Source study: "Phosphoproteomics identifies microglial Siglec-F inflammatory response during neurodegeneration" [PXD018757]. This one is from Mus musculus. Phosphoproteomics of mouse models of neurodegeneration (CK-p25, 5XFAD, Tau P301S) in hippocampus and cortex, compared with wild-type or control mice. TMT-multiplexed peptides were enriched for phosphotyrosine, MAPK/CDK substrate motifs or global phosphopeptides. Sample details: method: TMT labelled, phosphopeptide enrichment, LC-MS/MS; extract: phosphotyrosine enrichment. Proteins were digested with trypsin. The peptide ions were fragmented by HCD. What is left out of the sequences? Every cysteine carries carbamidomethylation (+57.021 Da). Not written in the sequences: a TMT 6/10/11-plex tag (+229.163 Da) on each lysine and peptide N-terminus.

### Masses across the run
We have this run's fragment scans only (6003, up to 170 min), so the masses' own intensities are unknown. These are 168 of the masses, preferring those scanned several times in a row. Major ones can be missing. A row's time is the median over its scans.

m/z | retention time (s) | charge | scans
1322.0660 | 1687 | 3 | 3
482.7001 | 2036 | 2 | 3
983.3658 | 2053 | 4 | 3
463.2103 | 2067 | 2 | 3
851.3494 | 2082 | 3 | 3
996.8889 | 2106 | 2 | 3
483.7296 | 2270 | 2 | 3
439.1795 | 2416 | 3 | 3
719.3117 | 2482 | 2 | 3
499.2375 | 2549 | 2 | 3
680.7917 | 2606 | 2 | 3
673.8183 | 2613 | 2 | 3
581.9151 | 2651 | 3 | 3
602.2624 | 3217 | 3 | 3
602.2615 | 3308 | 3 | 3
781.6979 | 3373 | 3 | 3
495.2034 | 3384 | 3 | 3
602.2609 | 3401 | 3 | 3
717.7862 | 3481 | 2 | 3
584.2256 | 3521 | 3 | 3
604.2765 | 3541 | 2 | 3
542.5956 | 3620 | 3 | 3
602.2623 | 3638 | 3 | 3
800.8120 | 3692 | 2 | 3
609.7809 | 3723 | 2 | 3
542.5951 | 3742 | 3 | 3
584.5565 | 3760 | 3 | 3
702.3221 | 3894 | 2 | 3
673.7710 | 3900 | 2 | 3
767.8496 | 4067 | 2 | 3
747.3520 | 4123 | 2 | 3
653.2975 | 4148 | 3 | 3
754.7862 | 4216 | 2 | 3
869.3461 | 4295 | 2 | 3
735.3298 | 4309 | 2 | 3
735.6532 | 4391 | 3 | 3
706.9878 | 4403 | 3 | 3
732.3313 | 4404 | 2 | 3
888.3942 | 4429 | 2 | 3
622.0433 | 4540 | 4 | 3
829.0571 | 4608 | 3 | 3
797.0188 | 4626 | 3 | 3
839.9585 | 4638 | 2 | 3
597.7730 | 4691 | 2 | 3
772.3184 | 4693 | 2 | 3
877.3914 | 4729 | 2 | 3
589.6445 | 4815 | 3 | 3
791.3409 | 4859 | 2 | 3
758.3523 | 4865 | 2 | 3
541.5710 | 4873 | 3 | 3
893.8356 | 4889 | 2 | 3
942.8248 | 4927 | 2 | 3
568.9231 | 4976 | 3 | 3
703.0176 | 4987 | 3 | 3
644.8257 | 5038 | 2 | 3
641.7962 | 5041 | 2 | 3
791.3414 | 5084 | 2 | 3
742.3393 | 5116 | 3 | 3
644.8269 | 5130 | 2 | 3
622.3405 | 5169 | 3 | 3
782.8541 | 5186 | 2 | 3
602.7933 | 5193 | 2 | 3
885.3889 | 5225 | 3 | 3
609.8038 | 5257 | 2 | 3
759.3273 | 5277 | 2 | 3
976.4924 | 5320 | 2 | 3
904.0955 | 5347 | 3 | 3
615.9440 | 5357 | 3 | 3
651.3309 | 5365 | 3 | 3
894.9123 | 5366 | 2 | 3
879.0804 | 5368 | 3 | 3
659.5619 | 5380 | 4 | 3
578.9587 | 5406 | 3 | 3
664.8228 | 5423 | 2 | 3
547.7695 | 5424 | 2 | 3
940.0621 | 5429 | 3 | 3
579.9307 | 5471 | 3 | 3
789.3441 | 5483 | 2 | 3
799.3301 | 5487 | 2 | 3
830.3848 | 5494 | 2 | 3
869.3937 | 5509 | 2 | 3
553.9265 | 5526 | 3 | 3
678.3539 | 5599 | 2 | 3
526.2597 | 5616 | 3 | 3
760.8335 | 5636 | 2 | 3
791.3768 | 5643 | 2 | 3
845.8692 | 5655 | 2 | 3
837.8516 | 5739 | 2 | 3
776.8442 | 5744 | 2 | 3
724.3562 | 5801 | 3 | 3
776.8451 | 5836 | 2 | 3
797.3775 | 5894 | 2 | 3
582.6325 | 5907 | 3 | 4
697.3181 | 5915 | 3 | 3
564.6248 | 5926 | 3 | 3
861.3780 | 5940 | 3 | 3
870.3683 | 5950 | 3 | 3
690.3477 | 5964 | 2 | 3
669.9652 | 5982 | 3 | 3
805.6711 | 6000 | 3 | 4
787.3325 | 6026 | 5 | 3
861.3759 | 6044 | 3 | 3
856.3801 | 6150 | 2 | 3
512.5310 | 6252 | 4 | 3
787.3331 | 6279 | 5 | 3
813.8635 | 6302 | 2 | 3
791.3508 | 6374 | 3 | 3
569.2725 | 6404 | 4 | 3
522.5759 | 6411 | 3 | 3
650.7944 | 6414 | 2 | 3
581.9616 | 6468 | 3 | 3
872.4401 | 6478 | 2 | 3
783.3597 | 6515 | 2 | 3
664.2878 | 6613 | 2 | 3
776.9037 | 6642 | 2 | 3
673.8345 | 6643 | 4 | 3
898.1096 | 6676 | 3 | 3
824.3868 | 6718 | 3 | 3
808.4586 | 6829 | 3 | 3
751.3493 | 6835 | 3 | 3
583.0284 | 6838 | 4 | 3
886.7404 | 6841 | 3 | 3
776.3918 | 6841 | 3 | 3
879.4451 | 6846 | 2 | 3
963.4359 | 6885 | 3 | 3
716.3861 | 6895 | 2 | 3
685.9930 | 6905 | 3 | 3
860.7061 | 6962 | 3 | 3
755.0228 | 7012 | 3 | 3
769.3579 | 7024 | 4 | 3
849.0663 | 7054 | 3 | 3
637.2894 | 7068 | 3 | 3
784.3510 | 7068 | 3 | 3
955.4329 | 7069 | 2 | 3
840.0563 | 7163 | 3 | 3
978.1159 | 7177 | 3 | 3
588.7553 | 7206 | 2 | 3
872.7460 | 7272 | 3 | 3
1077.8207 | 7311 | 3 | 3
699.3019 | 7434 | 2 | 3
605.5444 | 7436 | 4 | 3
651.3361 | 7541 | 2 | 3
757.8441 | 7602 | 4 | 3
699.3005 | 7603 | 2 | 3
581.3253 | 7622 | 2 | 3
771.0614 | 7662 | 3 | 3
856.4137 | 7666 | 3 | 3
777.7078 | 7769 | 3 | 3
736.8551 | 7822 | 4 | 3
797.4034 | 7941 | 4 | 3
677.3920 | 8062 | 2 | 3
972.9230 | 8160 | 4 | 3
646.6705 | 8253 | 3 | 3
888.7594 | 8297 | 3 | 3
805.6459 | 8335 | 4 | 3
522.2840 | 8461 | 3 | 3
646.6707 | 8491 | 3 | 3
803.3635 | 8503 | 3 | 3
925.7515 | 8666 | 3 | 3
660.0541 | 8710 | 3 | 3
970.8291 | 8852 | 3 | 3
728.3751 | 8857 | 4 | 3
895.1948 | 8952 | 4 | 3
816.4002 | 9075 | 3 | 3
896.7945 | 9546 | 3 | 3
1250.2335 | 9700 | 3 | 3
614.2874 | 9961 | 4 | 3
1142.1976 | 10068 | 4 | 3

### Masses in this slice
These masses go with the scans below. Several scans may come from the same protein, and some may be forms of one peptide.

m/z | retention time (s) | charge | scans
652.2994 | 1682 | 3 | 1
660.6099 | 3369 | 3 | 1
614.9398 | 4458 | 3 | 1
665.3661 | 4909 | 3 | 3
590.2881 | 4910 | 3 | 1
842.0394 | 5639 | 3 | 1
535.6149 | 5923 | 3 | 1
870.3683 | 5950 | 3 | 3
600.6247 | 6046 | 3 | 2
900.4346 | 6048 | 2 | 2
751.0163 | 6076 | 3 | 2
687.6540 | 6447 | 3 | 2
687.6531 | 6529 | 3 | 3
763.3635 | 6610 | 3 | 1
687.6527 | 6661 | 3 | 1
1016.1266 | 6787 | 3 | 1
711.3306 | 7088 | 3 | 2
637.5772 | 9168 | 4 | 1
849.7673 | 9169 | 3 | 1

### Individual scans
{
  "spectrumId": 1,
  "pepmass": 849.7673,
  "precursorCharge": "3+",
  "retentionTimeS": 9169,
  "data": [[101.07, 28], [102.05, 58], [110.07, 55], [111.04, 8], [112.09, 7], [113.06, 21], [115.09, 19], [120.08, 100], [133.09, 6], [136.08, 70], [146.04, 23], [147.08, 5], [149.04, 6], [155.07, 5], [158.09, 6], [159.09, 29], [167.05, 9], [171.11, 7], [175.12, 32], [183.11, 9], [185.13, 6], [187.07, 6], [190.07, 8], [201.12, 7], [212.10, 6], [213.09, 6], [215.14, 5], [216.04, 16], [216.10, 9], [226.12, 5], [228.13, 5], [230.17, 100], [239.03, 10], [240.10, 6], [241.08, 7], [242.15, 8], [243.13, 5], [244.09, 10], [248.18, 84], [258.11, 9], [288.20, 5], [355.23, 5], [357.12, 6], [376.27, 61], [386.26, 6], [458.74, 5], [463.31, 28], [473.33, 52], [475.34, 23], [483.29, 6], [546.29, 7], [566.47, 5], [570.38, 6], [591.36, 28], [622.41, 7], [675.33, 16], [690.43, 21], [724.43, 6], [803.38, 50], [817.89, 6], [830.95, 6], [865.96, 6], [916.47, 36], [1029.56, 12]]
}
Peak identities: {"y1": 376.27, "y2": 463.31, "y3": 591.36, "y4": 690.43, "b3": 546.29, "b4": 675.33, "b5": 803.38, "b6": 916.47, "b7": 1029.56, "int QII": 355.23, "int QIIQ": 483.29, "Imm-Q": 101.07, "Imm-E": 102.05, "Imm-Y": 136.08, "Imm-Y(ph)": 216.04, "intact tag": 230.17}
Top hit: NMAEQIIQEIY[Phospho]SQVQSK
ID confidence: 0.70
Other possibilities: NMAEQIIQEIYS[Phospho]QVQSK (prob. 0.30)

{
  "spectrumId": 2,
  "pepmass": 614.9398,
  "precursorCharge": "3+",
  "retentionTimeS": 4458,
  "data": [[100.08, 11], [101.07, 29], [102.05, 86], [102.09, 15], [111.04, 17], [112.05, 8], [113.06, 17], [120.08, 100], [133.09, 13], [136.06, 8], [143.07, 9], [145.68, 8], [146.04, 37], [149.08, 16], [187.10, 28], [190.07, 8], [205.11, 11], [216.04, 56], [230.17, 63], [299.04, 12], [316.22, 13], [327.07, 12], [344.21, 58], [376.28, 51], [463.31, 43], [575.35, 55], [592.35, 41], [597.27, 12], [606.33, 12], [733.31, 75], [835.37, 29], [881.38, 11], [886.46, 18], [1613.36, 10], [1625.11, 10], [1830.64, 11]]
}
Peak identities: {"y1": 376.28, "y2": 463.31, "y3": 592.35, "y4": 835.37, "b1": 344.21, "b4": 733.31, "a1": 316.22, "Imm-Q": 101.07, "Imm-E": 102.05, "Imm-F": 120.08, "Imm-Y(ph)": 216.04, "intact tag": 230.17}
Top hit: NCNDFQY[Phospho]ESK
ID confidence: 0.99

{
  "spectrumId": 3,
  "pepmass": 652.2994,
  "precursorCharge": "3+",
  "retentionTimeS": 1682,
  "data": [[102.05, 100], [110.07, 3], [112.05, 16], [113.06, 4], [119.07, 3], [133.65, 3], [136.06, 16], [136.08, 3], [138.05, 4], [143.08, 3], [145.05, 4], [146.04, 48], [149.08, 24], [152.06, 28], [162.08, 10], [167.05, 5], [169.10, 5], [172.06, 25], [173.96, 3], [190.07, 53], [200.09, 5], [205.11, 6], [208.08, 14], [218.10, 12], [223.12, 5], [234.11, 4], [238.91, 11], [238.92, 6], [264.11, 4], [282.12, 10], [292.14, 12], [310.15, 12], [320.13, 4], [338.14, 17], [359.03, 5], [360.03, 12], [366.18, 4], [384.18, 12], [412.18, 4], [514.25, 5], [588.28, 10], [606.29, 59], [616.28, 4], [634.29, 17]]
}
Peak identities: none
Top hit: unassigned

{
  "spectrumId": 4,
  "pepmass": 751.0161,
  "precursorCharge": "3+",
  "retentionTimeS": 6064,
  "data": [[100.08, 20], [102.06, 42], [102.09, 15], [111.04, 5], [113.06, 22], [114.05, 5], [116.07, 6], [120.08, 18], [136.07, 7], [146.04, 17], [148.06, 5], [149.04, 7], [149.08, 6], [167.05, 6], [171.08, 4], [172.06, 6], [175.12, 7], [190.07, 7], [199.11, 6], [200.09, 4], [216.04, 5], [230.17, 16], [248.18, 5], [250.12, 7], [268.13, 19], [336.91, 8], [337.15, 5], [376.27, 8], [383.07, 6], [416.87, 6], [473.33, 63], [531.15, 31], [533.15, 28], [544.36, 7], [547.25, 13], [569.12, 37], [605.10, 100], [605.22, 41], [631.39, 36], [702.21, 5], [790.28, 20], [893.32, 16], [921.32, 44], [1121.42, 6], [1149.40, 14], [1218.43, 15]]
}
Peak identities: {"y1": 376.27, "y2": 473.33, "y3": 544.36, "y4": 631.39, "b3": 547.25, "b4": 790.28, "b5": 921.32, "b7": 1149.40, "b8-H2O": 1218.43, "a5": 893.32, "a7": 1121.42, "Imm-Y": 136.07, "Imm-Y(ph)": 216.04, "intact tag": 230.17}
Top hit: SDDY[Phospho]MPMSPTSVSAPK
ID confidence: 0.99

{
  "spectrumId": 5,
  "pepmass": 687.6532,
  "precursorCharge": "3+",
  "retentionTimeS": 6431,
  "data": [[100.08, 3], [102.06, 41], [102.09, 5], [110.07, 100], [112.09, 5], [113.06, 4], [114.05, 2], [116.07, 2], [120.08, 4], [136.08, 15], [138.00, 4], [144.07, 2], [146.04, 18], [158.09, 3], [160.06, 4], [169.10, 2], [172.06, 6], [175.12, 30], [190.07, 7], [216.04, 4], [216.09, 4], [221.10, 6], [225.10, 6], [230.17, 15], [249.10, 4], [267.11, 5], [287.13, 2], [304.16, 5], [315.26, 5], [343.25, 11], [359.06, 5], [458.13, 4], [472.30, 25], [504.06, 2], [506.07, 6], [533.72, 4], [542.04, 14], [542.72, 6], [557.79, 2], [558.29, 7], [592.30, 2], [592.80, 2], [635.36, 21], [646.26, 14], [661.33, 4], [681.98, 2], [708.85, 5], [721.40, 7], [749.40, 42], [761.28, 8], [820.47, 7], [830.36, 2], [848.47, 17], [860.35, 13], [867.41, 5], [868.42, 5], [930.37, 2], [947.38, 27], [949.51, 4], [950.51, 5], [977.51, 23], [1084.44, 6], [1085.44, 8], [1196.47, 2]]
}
Peak identities: {"y1": 175.12, "y2": 304.16, "y4": 646.26, "y5": 761.28, "y6": 860.35, "y7": 947.38, "y8": 1084.44, "y8++": 542.72, "b1": 343.25, "b2": 472.30, "b3": 635.36, "b4": 749.40, "b5": 848.47, "b6": 977.51, "b7++": 557.79, "y1-NH3": 158.09, "y2-NH3": 287.13, "y8-H2O++": 533.72, "y9-NH3": 1196.47, "b8-H2O++": 592.30, "a1": 315.26, "a4": 721.40, "a5": 820.47, "a6": 949.51, "parent-NH3+++": 681.98, "int HS": 225.10, "int EH-H2O": 249.10, "int EH": 267.11, "int DY[Phospho]": 359.06, "int VDY[Phospho]": 458.13, "Imm-E": 102.06, "Imm-H": 110.07, "Imm-R-NH3": 112.09, "Imm-Y": 136.08, "Imm-Y(ph)": 216.04, "intact tag": 230.17, "b8-H2O++ isotope": 592.80}
Top hit: IEYNVEHSVDY[Phospho]VER
ID confidence: 0.99

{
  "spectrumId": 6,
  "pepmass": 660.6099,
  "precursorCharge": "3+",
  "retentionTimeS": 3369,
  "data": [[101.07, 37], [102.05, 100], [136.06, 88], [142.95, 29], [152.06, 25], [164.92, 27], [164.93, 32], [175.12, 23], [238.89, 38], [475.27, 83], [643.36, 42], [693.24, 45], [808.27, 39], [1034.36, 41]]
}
Peak identities: {"y1": 175.12, "y5": 693.24, "y6": 808.27, "y8": 1034.36, "b3": 475.27, "b5": 643.36, "Imm-E": 102.05}
Top hit: ASSPAESSPEDSGY[Phospho]MR
ID confidence: 0.90

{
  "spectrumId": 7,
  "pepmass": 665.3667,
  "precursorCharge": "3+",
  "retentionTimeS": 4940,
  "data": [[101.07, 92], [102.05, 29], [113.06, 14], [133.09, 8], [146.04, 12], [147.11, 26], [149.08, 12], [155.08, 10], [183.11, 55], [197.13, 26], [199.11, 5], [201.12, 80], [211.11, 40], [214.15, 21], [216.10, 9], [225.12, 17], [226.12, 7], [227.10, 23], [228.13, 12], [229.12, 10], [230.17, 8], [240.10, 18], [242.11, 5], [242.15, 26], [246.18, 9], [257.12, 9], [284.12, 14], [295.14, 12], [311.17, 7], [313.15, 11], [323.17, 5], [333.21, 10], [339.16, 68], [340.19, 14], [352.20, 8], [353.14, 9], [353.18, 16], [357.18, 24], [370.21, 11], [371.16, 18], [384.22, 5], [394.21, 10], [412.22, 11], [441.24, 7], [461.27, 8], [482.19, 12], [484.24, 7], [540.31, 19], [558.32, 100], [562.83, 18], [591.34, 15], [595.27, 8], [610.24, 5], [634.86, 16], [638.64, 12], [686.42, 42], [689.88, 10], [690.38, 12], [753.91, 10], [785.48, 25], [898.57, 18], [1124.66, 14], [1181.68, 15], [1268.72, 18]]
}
Peak identities: {"Imm-Q": 101.07, "Imm-E": 102.05, "intact tag": 230.17}
Top hit: PQAVPVSFEFSEAK
ID confidence: 0.30

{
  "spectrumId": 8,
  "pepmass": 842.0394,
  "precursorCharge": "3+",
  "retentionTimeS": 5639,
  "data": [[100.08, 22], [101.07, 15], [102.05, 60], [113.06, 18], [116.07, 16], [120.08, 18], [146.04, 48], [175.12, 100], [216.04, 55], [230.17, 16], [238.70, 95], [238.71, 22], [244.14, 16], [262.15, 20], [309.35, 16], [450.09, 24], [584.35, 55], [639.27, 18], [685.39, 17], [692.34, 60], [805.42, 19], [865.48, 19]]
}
Peak identities: {"y1": 175.12, "y6": 584.35, "y7": 685.39, "b5": 692.34, "b6": 805.42, "Imm-Y(ph)": 216.04, "intact tag": 230.17}
Top hit: SSSSNLGADDGY[Phospho]M[Oxidation]PMTPGAALR as its M+1 isotope
ID confidence: 0.30
Other possibilities: SSSSNLGADDGY[Phospho]MPM[Oxidation]TPGAALR as its M+1 isotope (prob. 0.25)

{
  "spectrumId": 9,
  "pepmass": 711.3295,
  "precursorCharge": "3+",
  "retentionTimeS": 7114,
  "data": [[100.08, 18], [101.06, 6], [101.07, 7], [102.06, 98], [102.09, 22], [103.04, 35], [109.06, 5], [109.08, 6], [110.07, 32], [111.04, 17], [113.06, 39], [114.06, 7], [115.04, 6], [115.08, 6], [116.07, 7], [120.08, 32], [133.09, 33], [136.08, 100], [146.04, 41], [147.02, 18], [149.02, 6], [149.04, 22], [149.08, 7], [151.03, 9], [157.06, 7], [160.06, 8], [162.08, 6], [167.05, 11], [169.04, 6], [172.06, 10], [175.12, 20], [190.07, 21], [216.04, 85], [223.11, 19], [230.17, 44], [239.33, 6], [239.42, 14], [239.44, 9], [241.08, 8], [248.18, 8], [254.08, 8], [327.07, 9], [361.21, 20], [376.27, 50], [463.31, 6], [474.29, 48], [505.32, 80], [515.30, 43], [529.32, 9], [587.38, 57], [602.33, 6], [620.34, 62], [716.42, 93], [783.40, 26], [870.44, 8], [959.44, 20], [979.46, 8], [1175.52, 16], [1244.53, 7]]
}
Peak identities: {"y1": 376.27, "y2": 505.32, "y3": 620.34, "y4": 783.40, "y5": 870.44, "b1": 361.21, "b2": 474.29, "b3": 587.38, "b4": 716.42, "b5": 959.44, "b7": 1175.52, "y3-H2O": 602.33, "Imm-E": 102.06, "Imm-Y": 136.08, "Imm-Y(ph)": 216.04, "intact tag": 230.17}
Top hit: MLLEY[Phospho]TDSSYDEK
ID confidence: 0.99

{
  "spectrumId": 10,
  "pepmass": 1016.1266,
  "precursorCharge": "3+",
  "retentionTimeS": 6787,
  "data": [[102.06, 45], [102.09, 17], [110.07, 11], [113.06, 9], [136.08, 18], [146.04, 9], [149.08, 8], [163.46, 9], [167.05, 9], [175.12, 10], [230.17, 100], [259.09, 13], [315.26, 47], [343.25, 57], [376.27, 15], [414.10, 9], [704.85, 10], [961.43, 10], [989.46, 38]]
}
Peak identities: none
Top hit: unknown

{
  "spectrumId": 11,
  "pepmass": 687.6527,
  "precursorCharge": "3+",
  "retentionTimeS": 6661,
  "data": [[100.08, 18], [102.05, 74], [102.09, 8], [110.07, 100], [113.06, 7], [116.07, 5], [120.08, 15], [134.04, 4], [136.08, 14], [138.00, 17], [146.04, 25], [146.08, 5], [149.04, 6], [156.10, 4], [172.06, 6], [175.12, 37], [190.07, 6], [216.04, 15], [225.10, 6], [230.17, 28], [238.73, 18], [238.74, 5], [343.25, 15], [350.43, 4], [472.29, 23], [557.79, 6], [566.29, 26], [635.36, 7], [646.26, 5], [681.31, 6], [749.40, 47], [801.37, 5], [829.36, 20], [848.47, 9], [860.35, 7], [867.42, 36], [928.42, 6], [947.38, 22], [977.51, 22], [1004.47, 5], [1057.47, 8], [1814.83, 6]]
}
The same precursor as scan 5, but 4 min later. The peaks in common include that scan's b4, b5, b6, b7++, y1, y4, y6 and y7.
Peak identities: {"y1": 175.12, "y4": 646.26, "y6": 860.35, "y7": 947.38, "b1": 343.25, "b2": 472.29, "b3": 635.36, "b4": 749.40, "b5": 848.47, "b6": 977.51, "b7++": 557.79, "int HS": 225.10, "Imm-E": 102.05, "Imm-H": 110.07, "Imm-Y": 136.08, "Imm-Y(ph)": 216.04, "intact tag": 230.17}
Top hit: IEYNVEHSVDY[Phospho]VER
ID confidence: 0.95

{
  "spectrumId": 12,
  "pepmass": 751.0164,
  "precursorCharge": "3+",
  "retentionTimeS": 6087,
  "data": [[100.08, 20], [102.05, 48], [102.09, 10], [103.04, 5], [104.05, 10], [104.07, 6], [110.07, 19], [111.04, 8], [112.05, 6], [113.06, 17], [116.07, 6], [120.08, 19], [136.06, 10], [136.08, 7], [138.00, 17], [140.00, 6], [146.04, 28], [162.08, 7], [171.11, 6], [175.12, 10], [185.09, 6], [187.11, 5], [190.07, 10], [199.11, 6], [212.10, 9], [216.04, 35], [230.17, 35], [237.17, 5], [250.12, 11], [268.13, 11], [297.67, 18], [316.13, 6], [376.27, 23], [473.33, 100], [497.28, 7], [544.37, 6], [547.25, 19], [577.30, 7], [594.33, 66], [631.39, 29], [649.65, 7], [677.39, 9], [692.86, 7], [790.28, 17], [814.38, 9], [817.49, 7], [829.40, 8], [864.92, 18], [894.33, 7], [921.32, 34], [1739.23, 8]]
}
Same precursor as scan 4 and at about the same time. Shared peaks include that scan's b3, b4, b5, y1, y2, y3 and y4.
Peak identities: {"y1": 376.27, "y2": 473.33, "y2++": 237.17, "y3": 544.37, "y4": 631.39, "y6": 817.49, "b3": 547.25, "b4": 790.28, "b5": 921.32, "int PMS": 316.13, "Imm-M": 104.05, "Imm-Y": 136.08, "Imm-Y(ph)": 216.04, "intact tag": 230.17}
Top hit: SDDY[Phospho]MPMSPTSVSAPK
ID confidence: 0.99

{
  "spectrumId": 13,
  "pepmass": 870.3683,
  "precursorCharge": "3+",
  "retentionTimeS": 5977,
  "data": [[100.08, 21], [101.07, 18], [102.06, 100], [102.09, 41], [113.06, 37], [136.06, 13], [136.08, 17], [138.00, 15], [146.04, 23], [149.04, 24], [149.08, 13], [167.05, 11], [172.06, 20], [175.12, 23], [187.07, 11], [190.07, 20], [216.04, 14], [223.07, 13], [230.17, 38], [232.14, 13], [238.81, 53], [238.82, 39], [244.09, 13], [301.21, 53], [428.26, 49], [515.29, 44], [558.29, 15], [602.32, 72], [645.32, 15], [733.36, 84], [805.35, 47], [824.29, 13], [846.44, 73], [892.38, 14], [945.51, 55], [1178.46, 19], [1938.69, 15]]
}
Peak identities: {"y1": 175.12, "y2": 232.14, "y4": 428.26, "y5": 515.29, "y6": 602.32, "y7": 733.36, "y8": 846.44, "y9": 945.51, "b1": 301.21, "b3": 558.29, "b4": 645.32, "b5": 805.35, "b6": 892.38, "b9": 1178.46, "int DQ": 244.09, "Imm-Q": 101.07, "Imm-Y": 136.08, "Imm-Y(ph)": 216.04, "intact tag": 230.17}
Top hit: APCSCSGDNDQY[Phospho]VLMSSPVGR
ID confidence: 0.95

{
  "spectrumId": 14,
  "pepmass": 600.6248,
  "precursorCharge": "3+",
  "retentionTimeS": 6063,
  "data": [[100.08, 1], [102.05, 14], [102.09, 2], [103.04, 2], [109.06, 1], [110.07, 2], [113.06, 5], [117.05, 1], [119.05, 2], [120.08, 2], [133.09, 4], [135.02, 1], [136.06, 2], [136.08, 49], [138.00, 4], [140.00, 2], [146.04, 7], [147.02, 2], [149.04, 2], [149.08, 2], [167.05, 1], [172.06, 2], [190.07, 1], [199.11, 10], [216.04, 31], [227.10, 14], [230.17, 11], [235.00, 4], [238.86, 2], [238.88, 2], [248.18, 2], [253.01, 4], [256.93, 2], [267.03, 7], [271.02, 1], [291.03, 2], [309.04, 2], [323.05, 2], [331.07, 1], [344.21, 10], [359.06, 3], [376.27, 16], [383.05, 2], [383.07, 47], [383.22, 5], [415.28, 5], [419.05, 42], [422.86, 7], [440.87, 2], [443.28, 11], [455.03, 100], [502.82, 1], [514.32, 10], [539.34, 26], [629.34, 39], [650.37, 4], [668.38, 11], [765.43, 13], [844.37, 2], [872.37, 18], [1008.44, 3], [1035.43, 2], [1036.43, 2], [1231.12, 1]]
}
Peak identities: {"y1": 376.27, "y2": 539.34, "y3": 668.38, "y4": 765.43, "y4++": 383.22, "b1": 344.21, "b2": 443.28, "b3": 514.32, "b4": 629.34, "b5": 872.37, "b6": 1035.43, "y3-H2O": 650.37, "a2": 415.28, "a5": 844.37, "Imm-E": 102.05, "Imm-Y": 136.08, "Imm-Y(ph)": 216.04, "intact tag": 230.17, "b6 isotope": 1036.43}
Top hit: NVADY[Phospho]YPEYK
ID confidence: 0.98

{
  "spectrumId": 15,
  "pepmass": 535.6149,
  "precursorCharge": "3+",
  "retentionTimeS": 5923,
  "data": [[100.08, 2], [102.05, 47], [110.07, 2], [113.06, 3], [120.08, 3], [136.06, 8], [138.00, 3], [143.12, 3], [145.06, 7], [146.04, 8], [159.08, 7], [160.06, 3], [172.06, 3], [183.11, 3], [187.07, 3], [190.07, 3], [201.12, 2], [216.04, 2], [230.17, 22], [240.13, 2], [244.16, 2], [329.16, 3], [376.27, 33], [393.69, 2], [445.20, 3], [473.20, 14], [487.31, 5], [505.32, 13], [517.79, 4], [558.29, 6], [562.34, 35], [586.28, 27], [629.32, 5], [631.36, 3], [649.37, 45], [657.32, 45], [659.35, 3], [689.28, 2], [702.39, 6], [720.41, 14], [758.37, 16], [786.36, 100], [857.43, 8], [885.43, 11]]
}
Peak identities: {"y1": 376.27, "y2": 505.32, "y3": 562.34, "y4": 649.37, "y5": 720.41, "b1": 473.20, "b2": 586.28, "b3": 657.32, "b4": 786.36, "b5": 885.43, "y2-H2O": 487.31, "y2-H2O++": 244.16, "y4-H2O": 631.36, "y5-H2O": 702.39, "a1": 445.20, "a2": 558.29, "a3": 629.32, "a4": 758.37, "a5": 857.43, "int SG": 145.06, "int AS": 159.08, "int GE": 187.07, "Imm-E": 102.05, "Imm-Y(ph)": 216.04, "intact tag": 230.17}
Top hit: Y[Phospho]LAEVASGEK
ID confidence: 0.99

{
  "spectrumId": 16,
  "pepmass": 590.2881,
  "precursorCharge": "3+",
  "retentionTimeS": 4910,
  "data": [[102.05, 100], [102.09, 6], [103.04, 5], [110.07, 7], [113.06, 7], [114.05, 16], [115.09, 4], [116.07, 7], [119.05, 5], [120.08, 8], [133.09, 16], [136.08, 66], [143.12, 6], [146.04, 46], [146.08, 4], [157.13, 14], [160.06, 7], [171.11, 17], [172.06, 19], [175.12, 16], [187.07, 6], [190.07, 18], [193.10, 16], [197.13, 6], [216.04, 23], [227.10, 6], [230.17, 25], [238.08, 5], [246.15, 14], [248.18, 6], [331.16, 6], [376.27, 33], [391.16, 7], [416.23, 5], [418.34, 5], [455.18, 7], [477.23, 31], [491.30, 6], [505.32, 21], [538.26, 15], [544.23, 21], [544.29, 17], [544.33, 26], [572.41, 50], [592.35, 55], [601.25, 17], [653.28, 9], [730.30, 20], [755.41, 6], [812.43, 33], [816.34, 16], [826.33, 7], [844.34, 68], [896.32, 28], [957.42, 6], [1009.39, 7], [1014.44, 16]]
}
Peak identities: {"y1": 376.27, "y2": 505.32, "y3": 592.35, "y4": 755.41, "y5": 812.43, "b2": 544.23, "b3": 601.25, "b4": 730.30, "b5": 844.34, "b6": 957.42, "b7": 1014.44, "b5-H2O": 826.33, "a5": 816.34, "Imm-E": 102.05, "Imm-Y": 136.08, "Imm-Y(ph)": 216.04, "intact tag": 230.17}
Top hit: AY[Phospho]GENIGYSEK
ID confidence: 0.99

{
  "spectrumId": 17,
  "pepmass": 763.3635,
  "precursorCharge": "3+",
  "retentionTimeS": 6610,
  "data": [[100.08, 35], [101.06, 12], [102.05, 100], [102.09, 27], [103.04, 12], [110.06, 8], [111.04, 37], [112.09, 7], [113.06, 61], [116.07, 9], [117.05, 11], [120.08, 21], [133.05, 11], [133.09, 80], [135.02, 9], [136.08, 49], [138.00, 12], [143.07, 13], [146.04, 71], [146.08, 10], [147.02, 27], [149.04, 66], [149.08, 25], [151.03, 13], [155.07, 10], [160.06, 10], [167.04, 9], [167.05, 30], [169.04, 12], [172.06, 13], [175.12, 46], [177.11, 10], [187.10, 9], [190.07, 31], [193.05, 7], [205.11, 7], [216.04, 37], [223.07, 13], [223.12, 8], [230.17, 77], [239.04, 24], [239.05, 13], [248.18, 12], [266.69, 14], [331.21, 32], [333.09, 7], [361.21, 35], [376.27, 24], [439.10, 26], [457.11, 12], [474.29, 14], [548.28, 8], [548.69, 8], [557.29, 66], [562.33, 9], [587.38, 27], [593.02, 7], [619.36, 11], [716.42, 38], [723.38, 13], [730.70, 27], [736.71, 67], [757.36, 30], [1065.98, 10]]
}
Against scan 9, this peptide measures about 156.10 Da heavier. Shared peaks include that scan's b1, b2, b3 and b4.
Peak identities: {"y1": 175.12, "y2++": 266.69, "y3++": 331.21, "y7++": 557.29, "b1": 361.21, "b2": 474.29, "b3": 587.38, "b4": 716.42, "y7-H2O++": 548.28, "parent-H3PO4+++": 730.70, "parent-H2O+++": 757.36, "Imm-E": 102.05, "Imm-R-NH3": 112.09, "Imm-Y": 136.08, "Imm-Y(ph)": 216.04, "intact tag": 230.17}
Top hit: MLLEY[Phospho]TDSSYDEKR
ID confidence: 0.75
Other possibilities: MLLEYTDSSY[Phospho]DEKR (prob. 0.10); MLLEYT[Phospho]DSSYDEKR (prob. 0.10)

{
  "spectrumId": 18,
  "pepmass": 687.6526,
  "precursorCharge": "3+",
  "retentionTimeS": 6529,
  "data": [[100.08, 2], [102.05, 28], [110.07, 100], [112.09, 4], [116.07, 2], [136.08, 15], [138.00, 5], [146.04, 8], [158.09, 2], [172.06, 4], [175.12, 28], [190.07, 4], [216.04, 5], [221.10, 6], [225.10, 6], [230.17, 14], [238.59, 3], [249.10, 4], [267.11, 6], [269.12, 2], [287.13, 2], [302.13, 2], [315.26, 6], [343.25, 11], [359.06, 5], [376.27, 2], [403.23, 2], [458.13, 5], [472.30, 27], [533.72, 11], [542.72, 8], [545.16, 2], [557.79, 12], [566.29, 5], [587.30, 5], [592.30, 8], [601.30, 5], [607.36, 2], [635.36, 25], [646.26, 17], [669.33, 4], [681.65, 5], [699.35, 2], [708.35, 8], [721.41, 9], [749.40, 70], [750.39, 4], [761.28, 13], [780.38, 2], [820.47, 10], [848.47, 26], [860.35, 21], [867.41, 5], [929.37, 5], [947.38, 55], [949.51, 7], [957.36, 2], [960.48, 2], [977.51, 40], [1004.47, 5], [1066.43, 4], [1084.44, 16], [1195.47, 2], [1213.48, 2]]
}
The same precursor as scan 11, but 2 min earlier. Recurring here: scan 11's b4, b5, b6, b7++, y1, y4, y6 and y7.
Peak identities: {"y1": 175.12, "y3": 403.23, "y4": 646.26, "y5": 761.28, "y6": 860.35, "y7": 947.38, "y8": 1084.44, "y8++": 542.72, "y9": 1213.48, "b1": 343.25, "b2": 472.30, "b3": 635.36, "b4": 749.40, "b5": 848.47, "b6": 977.51, "b7++": 557.79, "b8++": 601.30, "b10++": 708.35, "y1-NH3": 158.09, "y2-NH3": 287.13, "y7-H2O": 929.37, "y8-H2O": 1066.43, "y8-H2O++": 533.72, "y9-H2O": 1195.47, "b6-NH3": 960.48, "b8-H2O++": 592.30, "b10-H2O++": 699.35, "a1": 315.26, "a3": 607.36, "a4": 721.41, "a5": 820.47, "a6": 949.51, "parent-H2O+++": 681.65, "int HS": 225.10, "int EH-H2O": 249.10, "int EH": 267.11, "int SVD": 302.13, "int DY[Phospho]": 359.06, "int VDY[Phospho]": 458.13, "int SVDY[Phospho]": 545.16, "Imm-E": 102.05, "Imm-H": 110.07, "Imm-R-NH3": 112.09, "Imm-Y": 136.08, "Imm-Y(ph)": 216.04, "intact tag": 230.17}
Top hit: IEYNVEHSVDY[Phospho]VER
ID confidence: 0.99

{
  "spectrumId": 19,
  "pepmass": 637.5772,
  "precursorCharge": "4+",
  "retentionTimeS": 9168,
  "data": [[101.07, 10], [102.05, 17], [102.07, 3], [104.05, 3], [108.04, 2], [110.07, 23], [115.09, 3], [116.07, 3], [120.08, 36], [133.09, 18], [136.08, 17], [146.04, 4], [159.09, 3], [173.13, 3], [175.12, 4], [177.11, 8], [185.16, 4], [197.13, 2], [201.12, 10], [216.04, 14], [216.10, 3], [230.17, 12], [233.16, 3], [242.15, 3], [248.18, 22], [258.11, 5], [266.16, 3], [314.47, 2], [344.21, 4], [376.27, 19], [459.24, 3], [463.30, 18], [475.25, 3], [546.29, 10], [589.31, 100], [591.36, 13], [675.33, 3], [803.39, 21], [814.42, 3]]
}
Peak identities: {"y1": 376.27, "y2": 463.30, "y3": 591.36, "b1": 344.21, "b2": 475.25, "b3": 546.29, "b4": 675.33, "b5": 803.39, "Imm-Q": 101.07, "Imm-E": 102.05, "Imm-M": 104.05, "Imm-Y": 136.08, "Imm-Y(ph)": 216.04, "intact tag": 230.17}
Top hit: NMAEQIIQEIY[Phospho]SQVQSK
ID confidence: 0.65
Other possibilities: NMAEQIIQEIYS[Phospho]QVQSK (prob. 0.30)

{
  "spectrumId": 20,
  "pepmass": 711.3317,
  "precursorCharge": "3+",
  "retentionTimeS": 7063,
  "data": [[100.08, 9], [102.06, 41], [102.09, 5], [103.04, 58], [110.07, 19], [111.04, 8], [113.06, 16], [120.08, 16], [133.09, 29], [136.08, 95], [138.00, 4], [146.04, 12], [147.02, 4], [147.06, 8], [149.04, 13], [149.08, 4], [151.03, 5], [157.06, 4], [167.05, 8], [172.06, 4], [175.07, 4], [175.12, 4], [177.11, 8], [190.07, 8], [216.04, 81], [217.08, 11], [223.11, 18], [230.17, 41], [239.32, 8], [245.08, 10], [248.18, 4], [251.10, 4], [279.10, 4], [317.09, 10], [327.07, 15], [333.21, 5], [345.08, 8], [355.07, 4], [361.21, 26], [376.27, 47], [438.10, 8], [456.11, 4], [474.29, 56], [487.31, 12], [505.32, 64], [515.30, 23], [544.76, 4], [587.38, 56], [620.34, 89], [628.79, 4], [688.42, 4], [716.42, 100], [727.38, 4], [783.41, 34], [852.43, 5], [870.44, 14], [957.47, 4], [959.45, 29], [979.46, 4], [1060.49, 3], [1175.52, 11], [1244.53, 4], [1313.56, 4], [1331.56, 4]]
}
Same precursor as scan 9. Recurring here: that scan's b4, b5, b7, y1, y2, y3, y4 and y5.
Peak identities: {"y1": 376.27, "y2": 505.32, "y3": 620.34, "y4": 783.41, "y5": 870.44, "y6": 957.47, "b1": 361.21, "b2": 474.29, "b3": 587.38, "b4": 716.42, "b5": 959.45, "b6": 1060.49, "b7": 1175.52, "y2-H2O": 487.31, "y5-H2O": 852.43, "b8-H2O": 1244.53, "b9-H2O": 1331.56, "a1": 333.21, "a4": 688.42, "int SS-H2O": 157.06, "int SS": 175.07, "int TD": 217.08, "int SY-CO": 223.11, "int DE": 245.08, "int SY": 251.10, "int YD": 279.10, "int Y[Phospho]T-CO": 317.09, "int Y[Phospho]T-H2O": 327.07, "int Y[Phospho]T": 345.08, "Imm-E": 102.06, "Imm-Y": 136.08, "Imm-Y(ph)": 216.04, "intact tag": 230.17}
Top hit: MLLEY[Phospho]TDSSYDEK
ID confidence: 0.99

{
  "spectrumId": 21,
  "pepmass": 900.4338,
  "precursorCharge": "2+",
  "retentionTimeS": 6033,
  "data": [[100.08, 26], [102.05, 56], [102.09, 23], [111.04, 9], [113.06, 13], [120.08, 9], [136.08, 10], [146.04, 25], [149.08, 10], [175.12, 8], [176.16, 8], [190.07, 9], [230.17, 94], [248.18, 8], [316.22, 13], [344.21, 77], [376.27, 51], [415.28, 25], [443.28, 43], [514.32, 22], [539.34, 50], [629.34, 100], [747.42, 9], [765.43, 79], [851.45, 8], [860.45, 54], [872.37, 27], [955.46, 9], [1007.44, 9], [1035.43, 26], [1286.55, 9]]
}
Same neutral mass as scan 14, in a different charge state and at about the same time. The peaks in common include scan 14's b2, b3, b4, b5, b6, y1, y2 and y4.
Peak identities: {"y1": 376.27, "y2": 539.34, "y4": 765.43, "y7": 1286.55, "b1": 344.21, "b2": 443.28, "b3": 514.32, "b4": 629.34, "b5": 872.37, "b6": 1035.43, "y4-H2O": 747.42, "a1": 316.22, "a2": 415.28, "a6": 1007.44, "parent-H3PO4++": 851.45, "Imm-E": 102.05, "Imm-Y": 136.08, "intact tag": 230.17}
Top hit: NVADY[Phospho]YPEYK
ID confidence: 0.98

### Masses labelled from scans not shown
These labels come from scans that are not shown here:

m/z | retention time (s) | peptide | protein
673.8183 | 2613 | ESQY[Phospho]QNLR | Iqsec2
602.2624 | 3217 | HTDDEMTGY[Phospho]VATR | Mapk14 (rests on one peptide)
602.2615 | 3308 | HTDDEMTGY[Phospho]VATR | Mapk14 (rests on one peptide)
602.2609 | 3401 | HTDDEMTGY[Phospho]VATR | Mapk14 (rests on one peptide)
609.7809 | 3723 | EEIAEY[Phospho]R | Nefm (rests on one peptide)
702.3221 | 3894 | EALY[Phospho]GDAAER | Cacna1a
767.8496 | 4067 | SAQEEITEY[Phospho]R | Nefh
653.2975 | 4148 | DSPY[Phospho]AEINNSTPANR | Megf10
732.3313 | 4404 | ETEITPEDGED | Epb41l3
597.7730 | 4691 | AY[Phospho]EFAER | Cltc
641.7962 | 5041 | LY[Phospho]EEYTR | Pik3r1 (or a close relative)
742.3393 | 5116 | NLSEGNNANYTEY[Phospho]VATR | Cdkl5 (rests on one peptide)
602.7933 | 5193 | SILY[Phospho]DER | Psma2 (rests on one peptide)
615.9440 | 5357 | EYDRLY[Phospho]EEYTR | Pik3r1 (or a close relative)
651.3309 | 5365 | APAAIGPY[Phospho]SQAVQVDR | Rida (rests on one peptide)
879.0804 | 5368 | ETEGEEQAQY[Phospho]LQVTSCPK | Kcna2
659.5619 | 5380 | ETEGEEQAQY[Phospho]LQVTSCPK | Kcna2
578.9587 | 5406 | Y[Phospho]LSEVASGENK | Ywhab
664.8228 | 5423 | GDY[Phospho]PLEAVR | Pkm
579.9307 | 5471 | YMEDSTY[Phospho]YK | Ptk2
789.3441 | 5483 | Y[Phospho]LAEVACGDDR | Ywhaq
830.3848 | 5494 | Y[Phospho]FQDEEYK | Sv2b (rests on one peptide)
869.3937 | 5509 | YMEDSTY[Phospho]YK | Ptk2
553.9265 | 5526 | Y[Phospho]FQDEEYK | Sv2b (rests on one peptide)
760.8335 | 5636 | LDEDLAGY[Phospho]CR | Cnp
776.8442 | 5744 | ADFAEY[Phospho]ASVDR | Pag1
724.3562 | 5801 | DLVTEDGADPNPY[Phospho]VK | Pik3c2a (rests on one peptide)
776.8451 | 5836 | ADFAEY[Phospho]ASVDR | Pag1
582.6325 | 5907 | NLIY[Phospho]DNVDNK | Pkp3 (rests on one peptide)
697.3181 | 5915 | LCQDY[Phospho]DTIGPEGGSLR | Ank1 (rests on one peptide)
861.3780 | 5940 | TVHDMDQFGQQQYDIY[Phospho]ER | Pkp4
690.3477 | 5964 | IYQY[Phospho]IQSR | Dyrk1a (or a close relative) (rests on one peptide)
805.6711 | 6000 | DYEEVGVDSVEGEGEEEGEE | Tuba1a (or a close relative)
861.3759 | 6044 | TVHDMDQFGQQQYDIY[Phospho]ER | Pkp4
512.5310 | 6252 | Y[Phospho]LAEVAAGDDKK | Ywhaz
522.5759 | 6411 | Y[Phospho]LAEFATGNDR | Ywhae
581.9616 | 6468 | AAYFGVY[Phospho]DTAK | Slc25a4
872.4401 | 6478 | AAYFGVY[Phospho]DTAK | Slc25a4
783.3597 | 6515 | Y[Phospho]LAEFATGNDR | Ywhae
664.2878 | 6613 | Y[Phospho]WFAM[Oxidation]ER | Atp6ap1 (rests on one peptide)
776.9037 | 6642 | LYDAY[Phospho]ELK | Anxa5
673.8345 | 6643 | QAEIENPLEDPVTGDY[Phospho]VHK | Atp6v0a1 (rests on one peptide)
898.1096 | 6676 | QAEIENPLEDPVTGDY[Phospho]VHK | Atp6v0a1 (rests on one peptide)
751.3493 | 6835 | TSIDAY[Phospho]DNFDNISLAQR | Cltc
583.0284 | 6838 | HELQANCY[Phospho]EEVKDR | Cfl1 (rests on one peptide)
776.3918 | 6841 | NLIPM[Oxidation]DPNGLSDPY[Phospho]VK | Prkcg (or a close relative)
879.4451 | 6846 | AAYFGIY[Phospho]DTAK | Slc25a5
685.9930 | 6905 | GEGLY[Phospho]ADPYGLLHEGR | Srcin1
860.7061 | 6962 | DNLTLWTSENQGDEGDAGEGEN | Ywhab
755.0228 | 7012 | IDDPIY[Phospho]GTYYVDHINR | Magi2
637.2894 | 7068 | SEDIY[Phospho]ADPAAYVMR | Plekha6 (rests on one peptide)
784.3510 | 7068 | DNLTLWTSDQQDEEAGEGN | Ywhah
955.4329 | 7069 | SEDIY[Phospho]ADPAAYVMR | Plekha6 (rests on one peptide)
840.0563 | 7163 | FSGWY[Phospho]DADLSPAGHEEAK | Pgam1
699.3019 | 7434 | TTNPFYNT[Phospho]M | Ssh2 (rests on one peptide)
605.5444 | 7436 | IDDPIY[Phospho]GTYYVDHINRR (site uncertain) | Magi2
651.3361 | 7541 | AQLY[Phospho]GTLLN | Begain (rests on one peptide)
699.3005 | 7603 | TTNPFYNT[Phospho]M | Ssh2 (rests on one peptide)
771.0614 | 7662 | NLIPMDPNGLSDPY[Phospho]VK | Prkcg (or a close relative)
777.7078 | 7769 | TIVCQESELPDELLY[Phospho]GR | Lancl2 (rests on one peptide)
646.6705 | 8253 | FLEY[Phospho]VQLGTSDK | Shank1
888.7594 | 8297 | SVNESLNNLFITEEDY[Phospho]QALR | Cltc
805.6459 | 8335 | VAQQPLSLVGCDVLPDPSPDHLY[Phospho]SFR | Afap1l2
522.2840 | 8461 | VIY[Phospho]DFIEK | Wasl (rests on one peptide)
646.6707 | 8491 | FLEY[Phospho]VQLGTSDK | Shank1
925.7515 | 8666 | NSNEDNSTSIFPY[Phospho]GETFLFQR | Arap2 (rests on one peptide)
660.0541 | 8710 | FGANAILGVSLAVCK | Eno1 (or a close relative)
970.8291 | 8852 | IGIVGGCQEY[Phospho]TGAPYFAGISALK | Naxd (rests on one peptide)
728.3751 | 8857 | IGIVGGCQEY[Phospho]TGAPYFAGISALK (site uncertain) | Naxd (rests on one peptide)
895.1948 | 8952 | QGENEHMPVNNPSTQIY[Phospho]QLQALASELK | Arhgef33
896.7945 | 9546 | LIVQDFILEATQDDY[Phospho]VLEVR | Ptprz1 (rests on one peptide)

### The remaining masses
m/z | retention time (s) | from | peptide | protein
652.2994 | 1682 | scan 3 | not assigned | -
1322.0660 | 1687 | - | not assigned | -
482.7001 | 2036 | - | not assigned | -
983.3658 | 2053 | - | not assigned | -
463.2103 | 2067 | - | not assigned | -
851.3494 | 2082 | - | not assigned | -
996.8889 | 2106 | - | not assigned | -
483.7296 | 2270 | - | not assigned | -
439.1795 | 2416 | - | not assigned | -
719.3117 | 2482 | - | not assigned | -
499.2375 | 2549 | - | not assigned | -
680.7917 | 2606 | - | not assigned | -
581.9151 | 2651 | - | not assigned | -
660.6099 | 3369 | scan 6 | ASSPAESSPEDSGY[Phospho]MR | Irs2
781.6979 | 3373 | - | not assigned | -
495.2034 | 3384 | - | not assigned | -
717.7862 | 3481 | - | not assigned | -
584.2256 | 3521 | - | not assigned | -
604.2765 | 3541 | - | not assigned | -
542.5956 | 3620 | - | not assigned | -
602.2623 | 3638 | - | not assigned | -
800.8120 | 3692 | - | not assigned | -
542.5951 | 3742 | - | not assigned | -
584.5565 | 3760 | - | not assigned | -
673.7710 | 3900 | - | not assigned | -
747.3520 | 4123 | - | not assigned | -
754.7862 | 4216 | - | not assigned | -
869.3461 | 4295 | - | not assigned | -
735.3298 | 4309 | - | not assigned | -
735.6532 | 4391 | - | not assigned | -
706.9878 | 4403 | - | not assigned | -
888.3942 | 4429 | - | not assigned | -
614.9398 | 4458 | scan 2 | NCNDFQY[Phospho]ESK | Ywhah
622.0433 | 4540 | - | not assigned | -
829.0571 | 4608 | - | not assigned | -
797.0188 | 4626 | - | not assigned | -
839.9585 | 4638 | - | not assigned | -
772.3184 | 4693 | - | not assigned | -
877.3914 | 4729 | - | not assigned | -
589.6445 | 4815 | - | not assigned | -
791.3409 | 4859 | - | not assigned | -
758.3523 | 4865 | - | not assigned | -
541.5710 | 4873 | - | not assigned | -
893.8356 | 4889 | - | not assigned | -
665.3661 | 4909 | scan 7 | PQAVPVSFEFSEAK (only a guess) | -
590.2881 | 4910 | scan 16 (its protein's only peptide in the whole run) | AY[Phospho]GENIGYSEK | Atp1b1 (rests on one peptide)
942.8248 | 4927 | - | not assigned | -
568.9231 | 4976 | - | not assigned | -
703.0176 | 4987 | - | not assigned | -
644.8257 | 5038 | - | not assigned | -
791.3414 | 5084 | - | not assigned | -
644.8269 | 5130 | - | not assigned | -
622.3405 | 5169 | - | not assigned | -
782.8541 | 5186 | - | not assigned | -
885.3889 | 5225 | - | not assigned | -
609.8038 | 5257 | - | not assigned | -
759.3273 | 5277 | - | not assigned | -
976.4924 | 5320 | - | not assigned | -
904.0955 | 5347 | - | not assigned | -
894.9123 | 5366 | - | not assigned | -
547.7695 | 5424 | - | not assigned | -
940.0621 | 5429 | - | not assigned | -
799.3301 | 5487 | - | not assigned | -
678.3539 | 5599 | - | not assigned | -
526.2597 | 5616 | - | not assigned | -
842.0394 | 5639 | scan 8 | SSSSNLGADDGY[Phospho]M[Oxidation]PMTPGAALR as its M+1 isotope (only a guess) | Irs2, if the peptide is right
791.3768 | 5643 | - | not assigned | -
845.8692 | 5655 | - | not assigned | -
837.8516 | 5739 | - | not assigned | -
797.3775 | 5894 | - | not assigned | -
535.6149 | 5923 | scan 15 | Y[Phospho]LAEVASGEK | Ywhah
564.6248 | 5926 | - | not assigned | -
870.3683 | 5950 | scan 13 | APCSCSGDNDQY[Phospho]VLMSSPVGR | Irs2
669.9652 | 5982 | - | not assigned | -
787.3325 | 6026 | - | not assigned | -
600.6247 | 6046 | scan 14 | NVADY[Phospho]YPEYK | Atp6v0d1
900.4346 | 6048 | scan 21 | NVADY[Phospho]YPEYK | Atp6v0d1
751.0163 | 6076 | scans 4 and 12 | SDDY[Phospho]MPMSPTSVSAPK | Irs2
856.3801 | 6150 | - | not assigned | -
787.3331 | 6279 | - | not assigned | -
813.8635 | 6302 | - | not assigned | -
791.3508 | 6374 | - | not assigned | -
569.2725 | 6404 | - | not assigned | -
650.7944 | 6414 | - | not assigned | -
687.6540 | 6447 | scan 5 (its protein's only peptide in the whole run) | IEYNVEHSVDY[Phospho]VER | Stx1b (rests on one peptide)
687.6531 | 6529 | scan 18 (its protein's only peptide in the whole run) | IEYNVEHSVDY[Phospho]VER | Stx1b (rests on one peptide)
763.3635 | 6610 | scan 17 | MLLEY[Phospho]TDSSYDEKR (site uncertain) | Gstm1
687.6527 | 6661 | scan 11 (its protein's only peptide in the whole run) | IEYNVEHSVDY[Phospho]VER | Stx1b (rests on one peptide)
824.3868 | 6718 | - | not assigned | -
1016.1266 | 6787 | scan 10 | not assigned | -
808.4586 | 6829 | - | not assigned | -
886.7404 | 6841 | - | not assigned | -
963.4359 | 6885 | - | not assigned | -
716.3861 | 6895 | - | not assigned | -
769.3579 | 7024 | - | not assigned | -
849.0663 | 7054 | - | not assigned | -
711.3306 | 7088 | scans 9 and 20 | MLLEY[Phospho]TDSSYDEK | Gstm1
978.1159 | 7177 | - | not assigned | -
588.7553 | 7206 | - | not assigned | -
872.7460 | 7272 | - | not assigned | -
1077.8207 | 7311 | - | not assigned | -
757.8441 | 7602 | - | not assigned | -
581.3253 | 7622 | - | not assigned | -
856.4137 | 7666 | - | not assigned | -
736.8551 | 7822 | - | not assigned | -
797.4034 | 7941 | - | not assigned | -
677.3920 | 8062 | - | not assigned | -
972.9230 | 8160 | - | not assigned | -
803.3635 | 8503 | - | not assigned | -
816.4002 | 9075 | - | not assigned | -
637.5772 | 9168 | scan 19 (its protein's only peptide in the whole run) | NMAEQIIQEIY[Phospho]SQVQSK (site uncertain) | Tkt (rests on one peptide)
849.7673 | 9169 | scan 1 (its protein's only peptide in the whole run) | NMAEQIIQEIY[Phospho]SQVQSK (site uncertain) | Tkt (rests on one peptide)
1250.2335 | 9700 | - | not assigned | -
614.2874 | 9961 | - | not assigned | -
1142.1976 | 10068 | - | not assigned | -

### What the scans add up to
- Scans 2 and 15: 2 peptides of 14-3-3 protein eta (Ywhah, P68510). These scans cover residues 111-120 and 133-142 of its 246 residues.
- Scans 4, 6, 12 and 13: 3 peptides of Insulin receptor substrate 2 (Irs2, P81122). These scans cover residues 668-683, 721-736 and 803-823 of its 1321 residues. Scan 8 may belong here too.
- Scans 9, 17 and 20: 2 peptides of Glutathione S-transferase Mu 1 (Gstm1, P10649). These scans cover residues 19-32 of its 218 residues.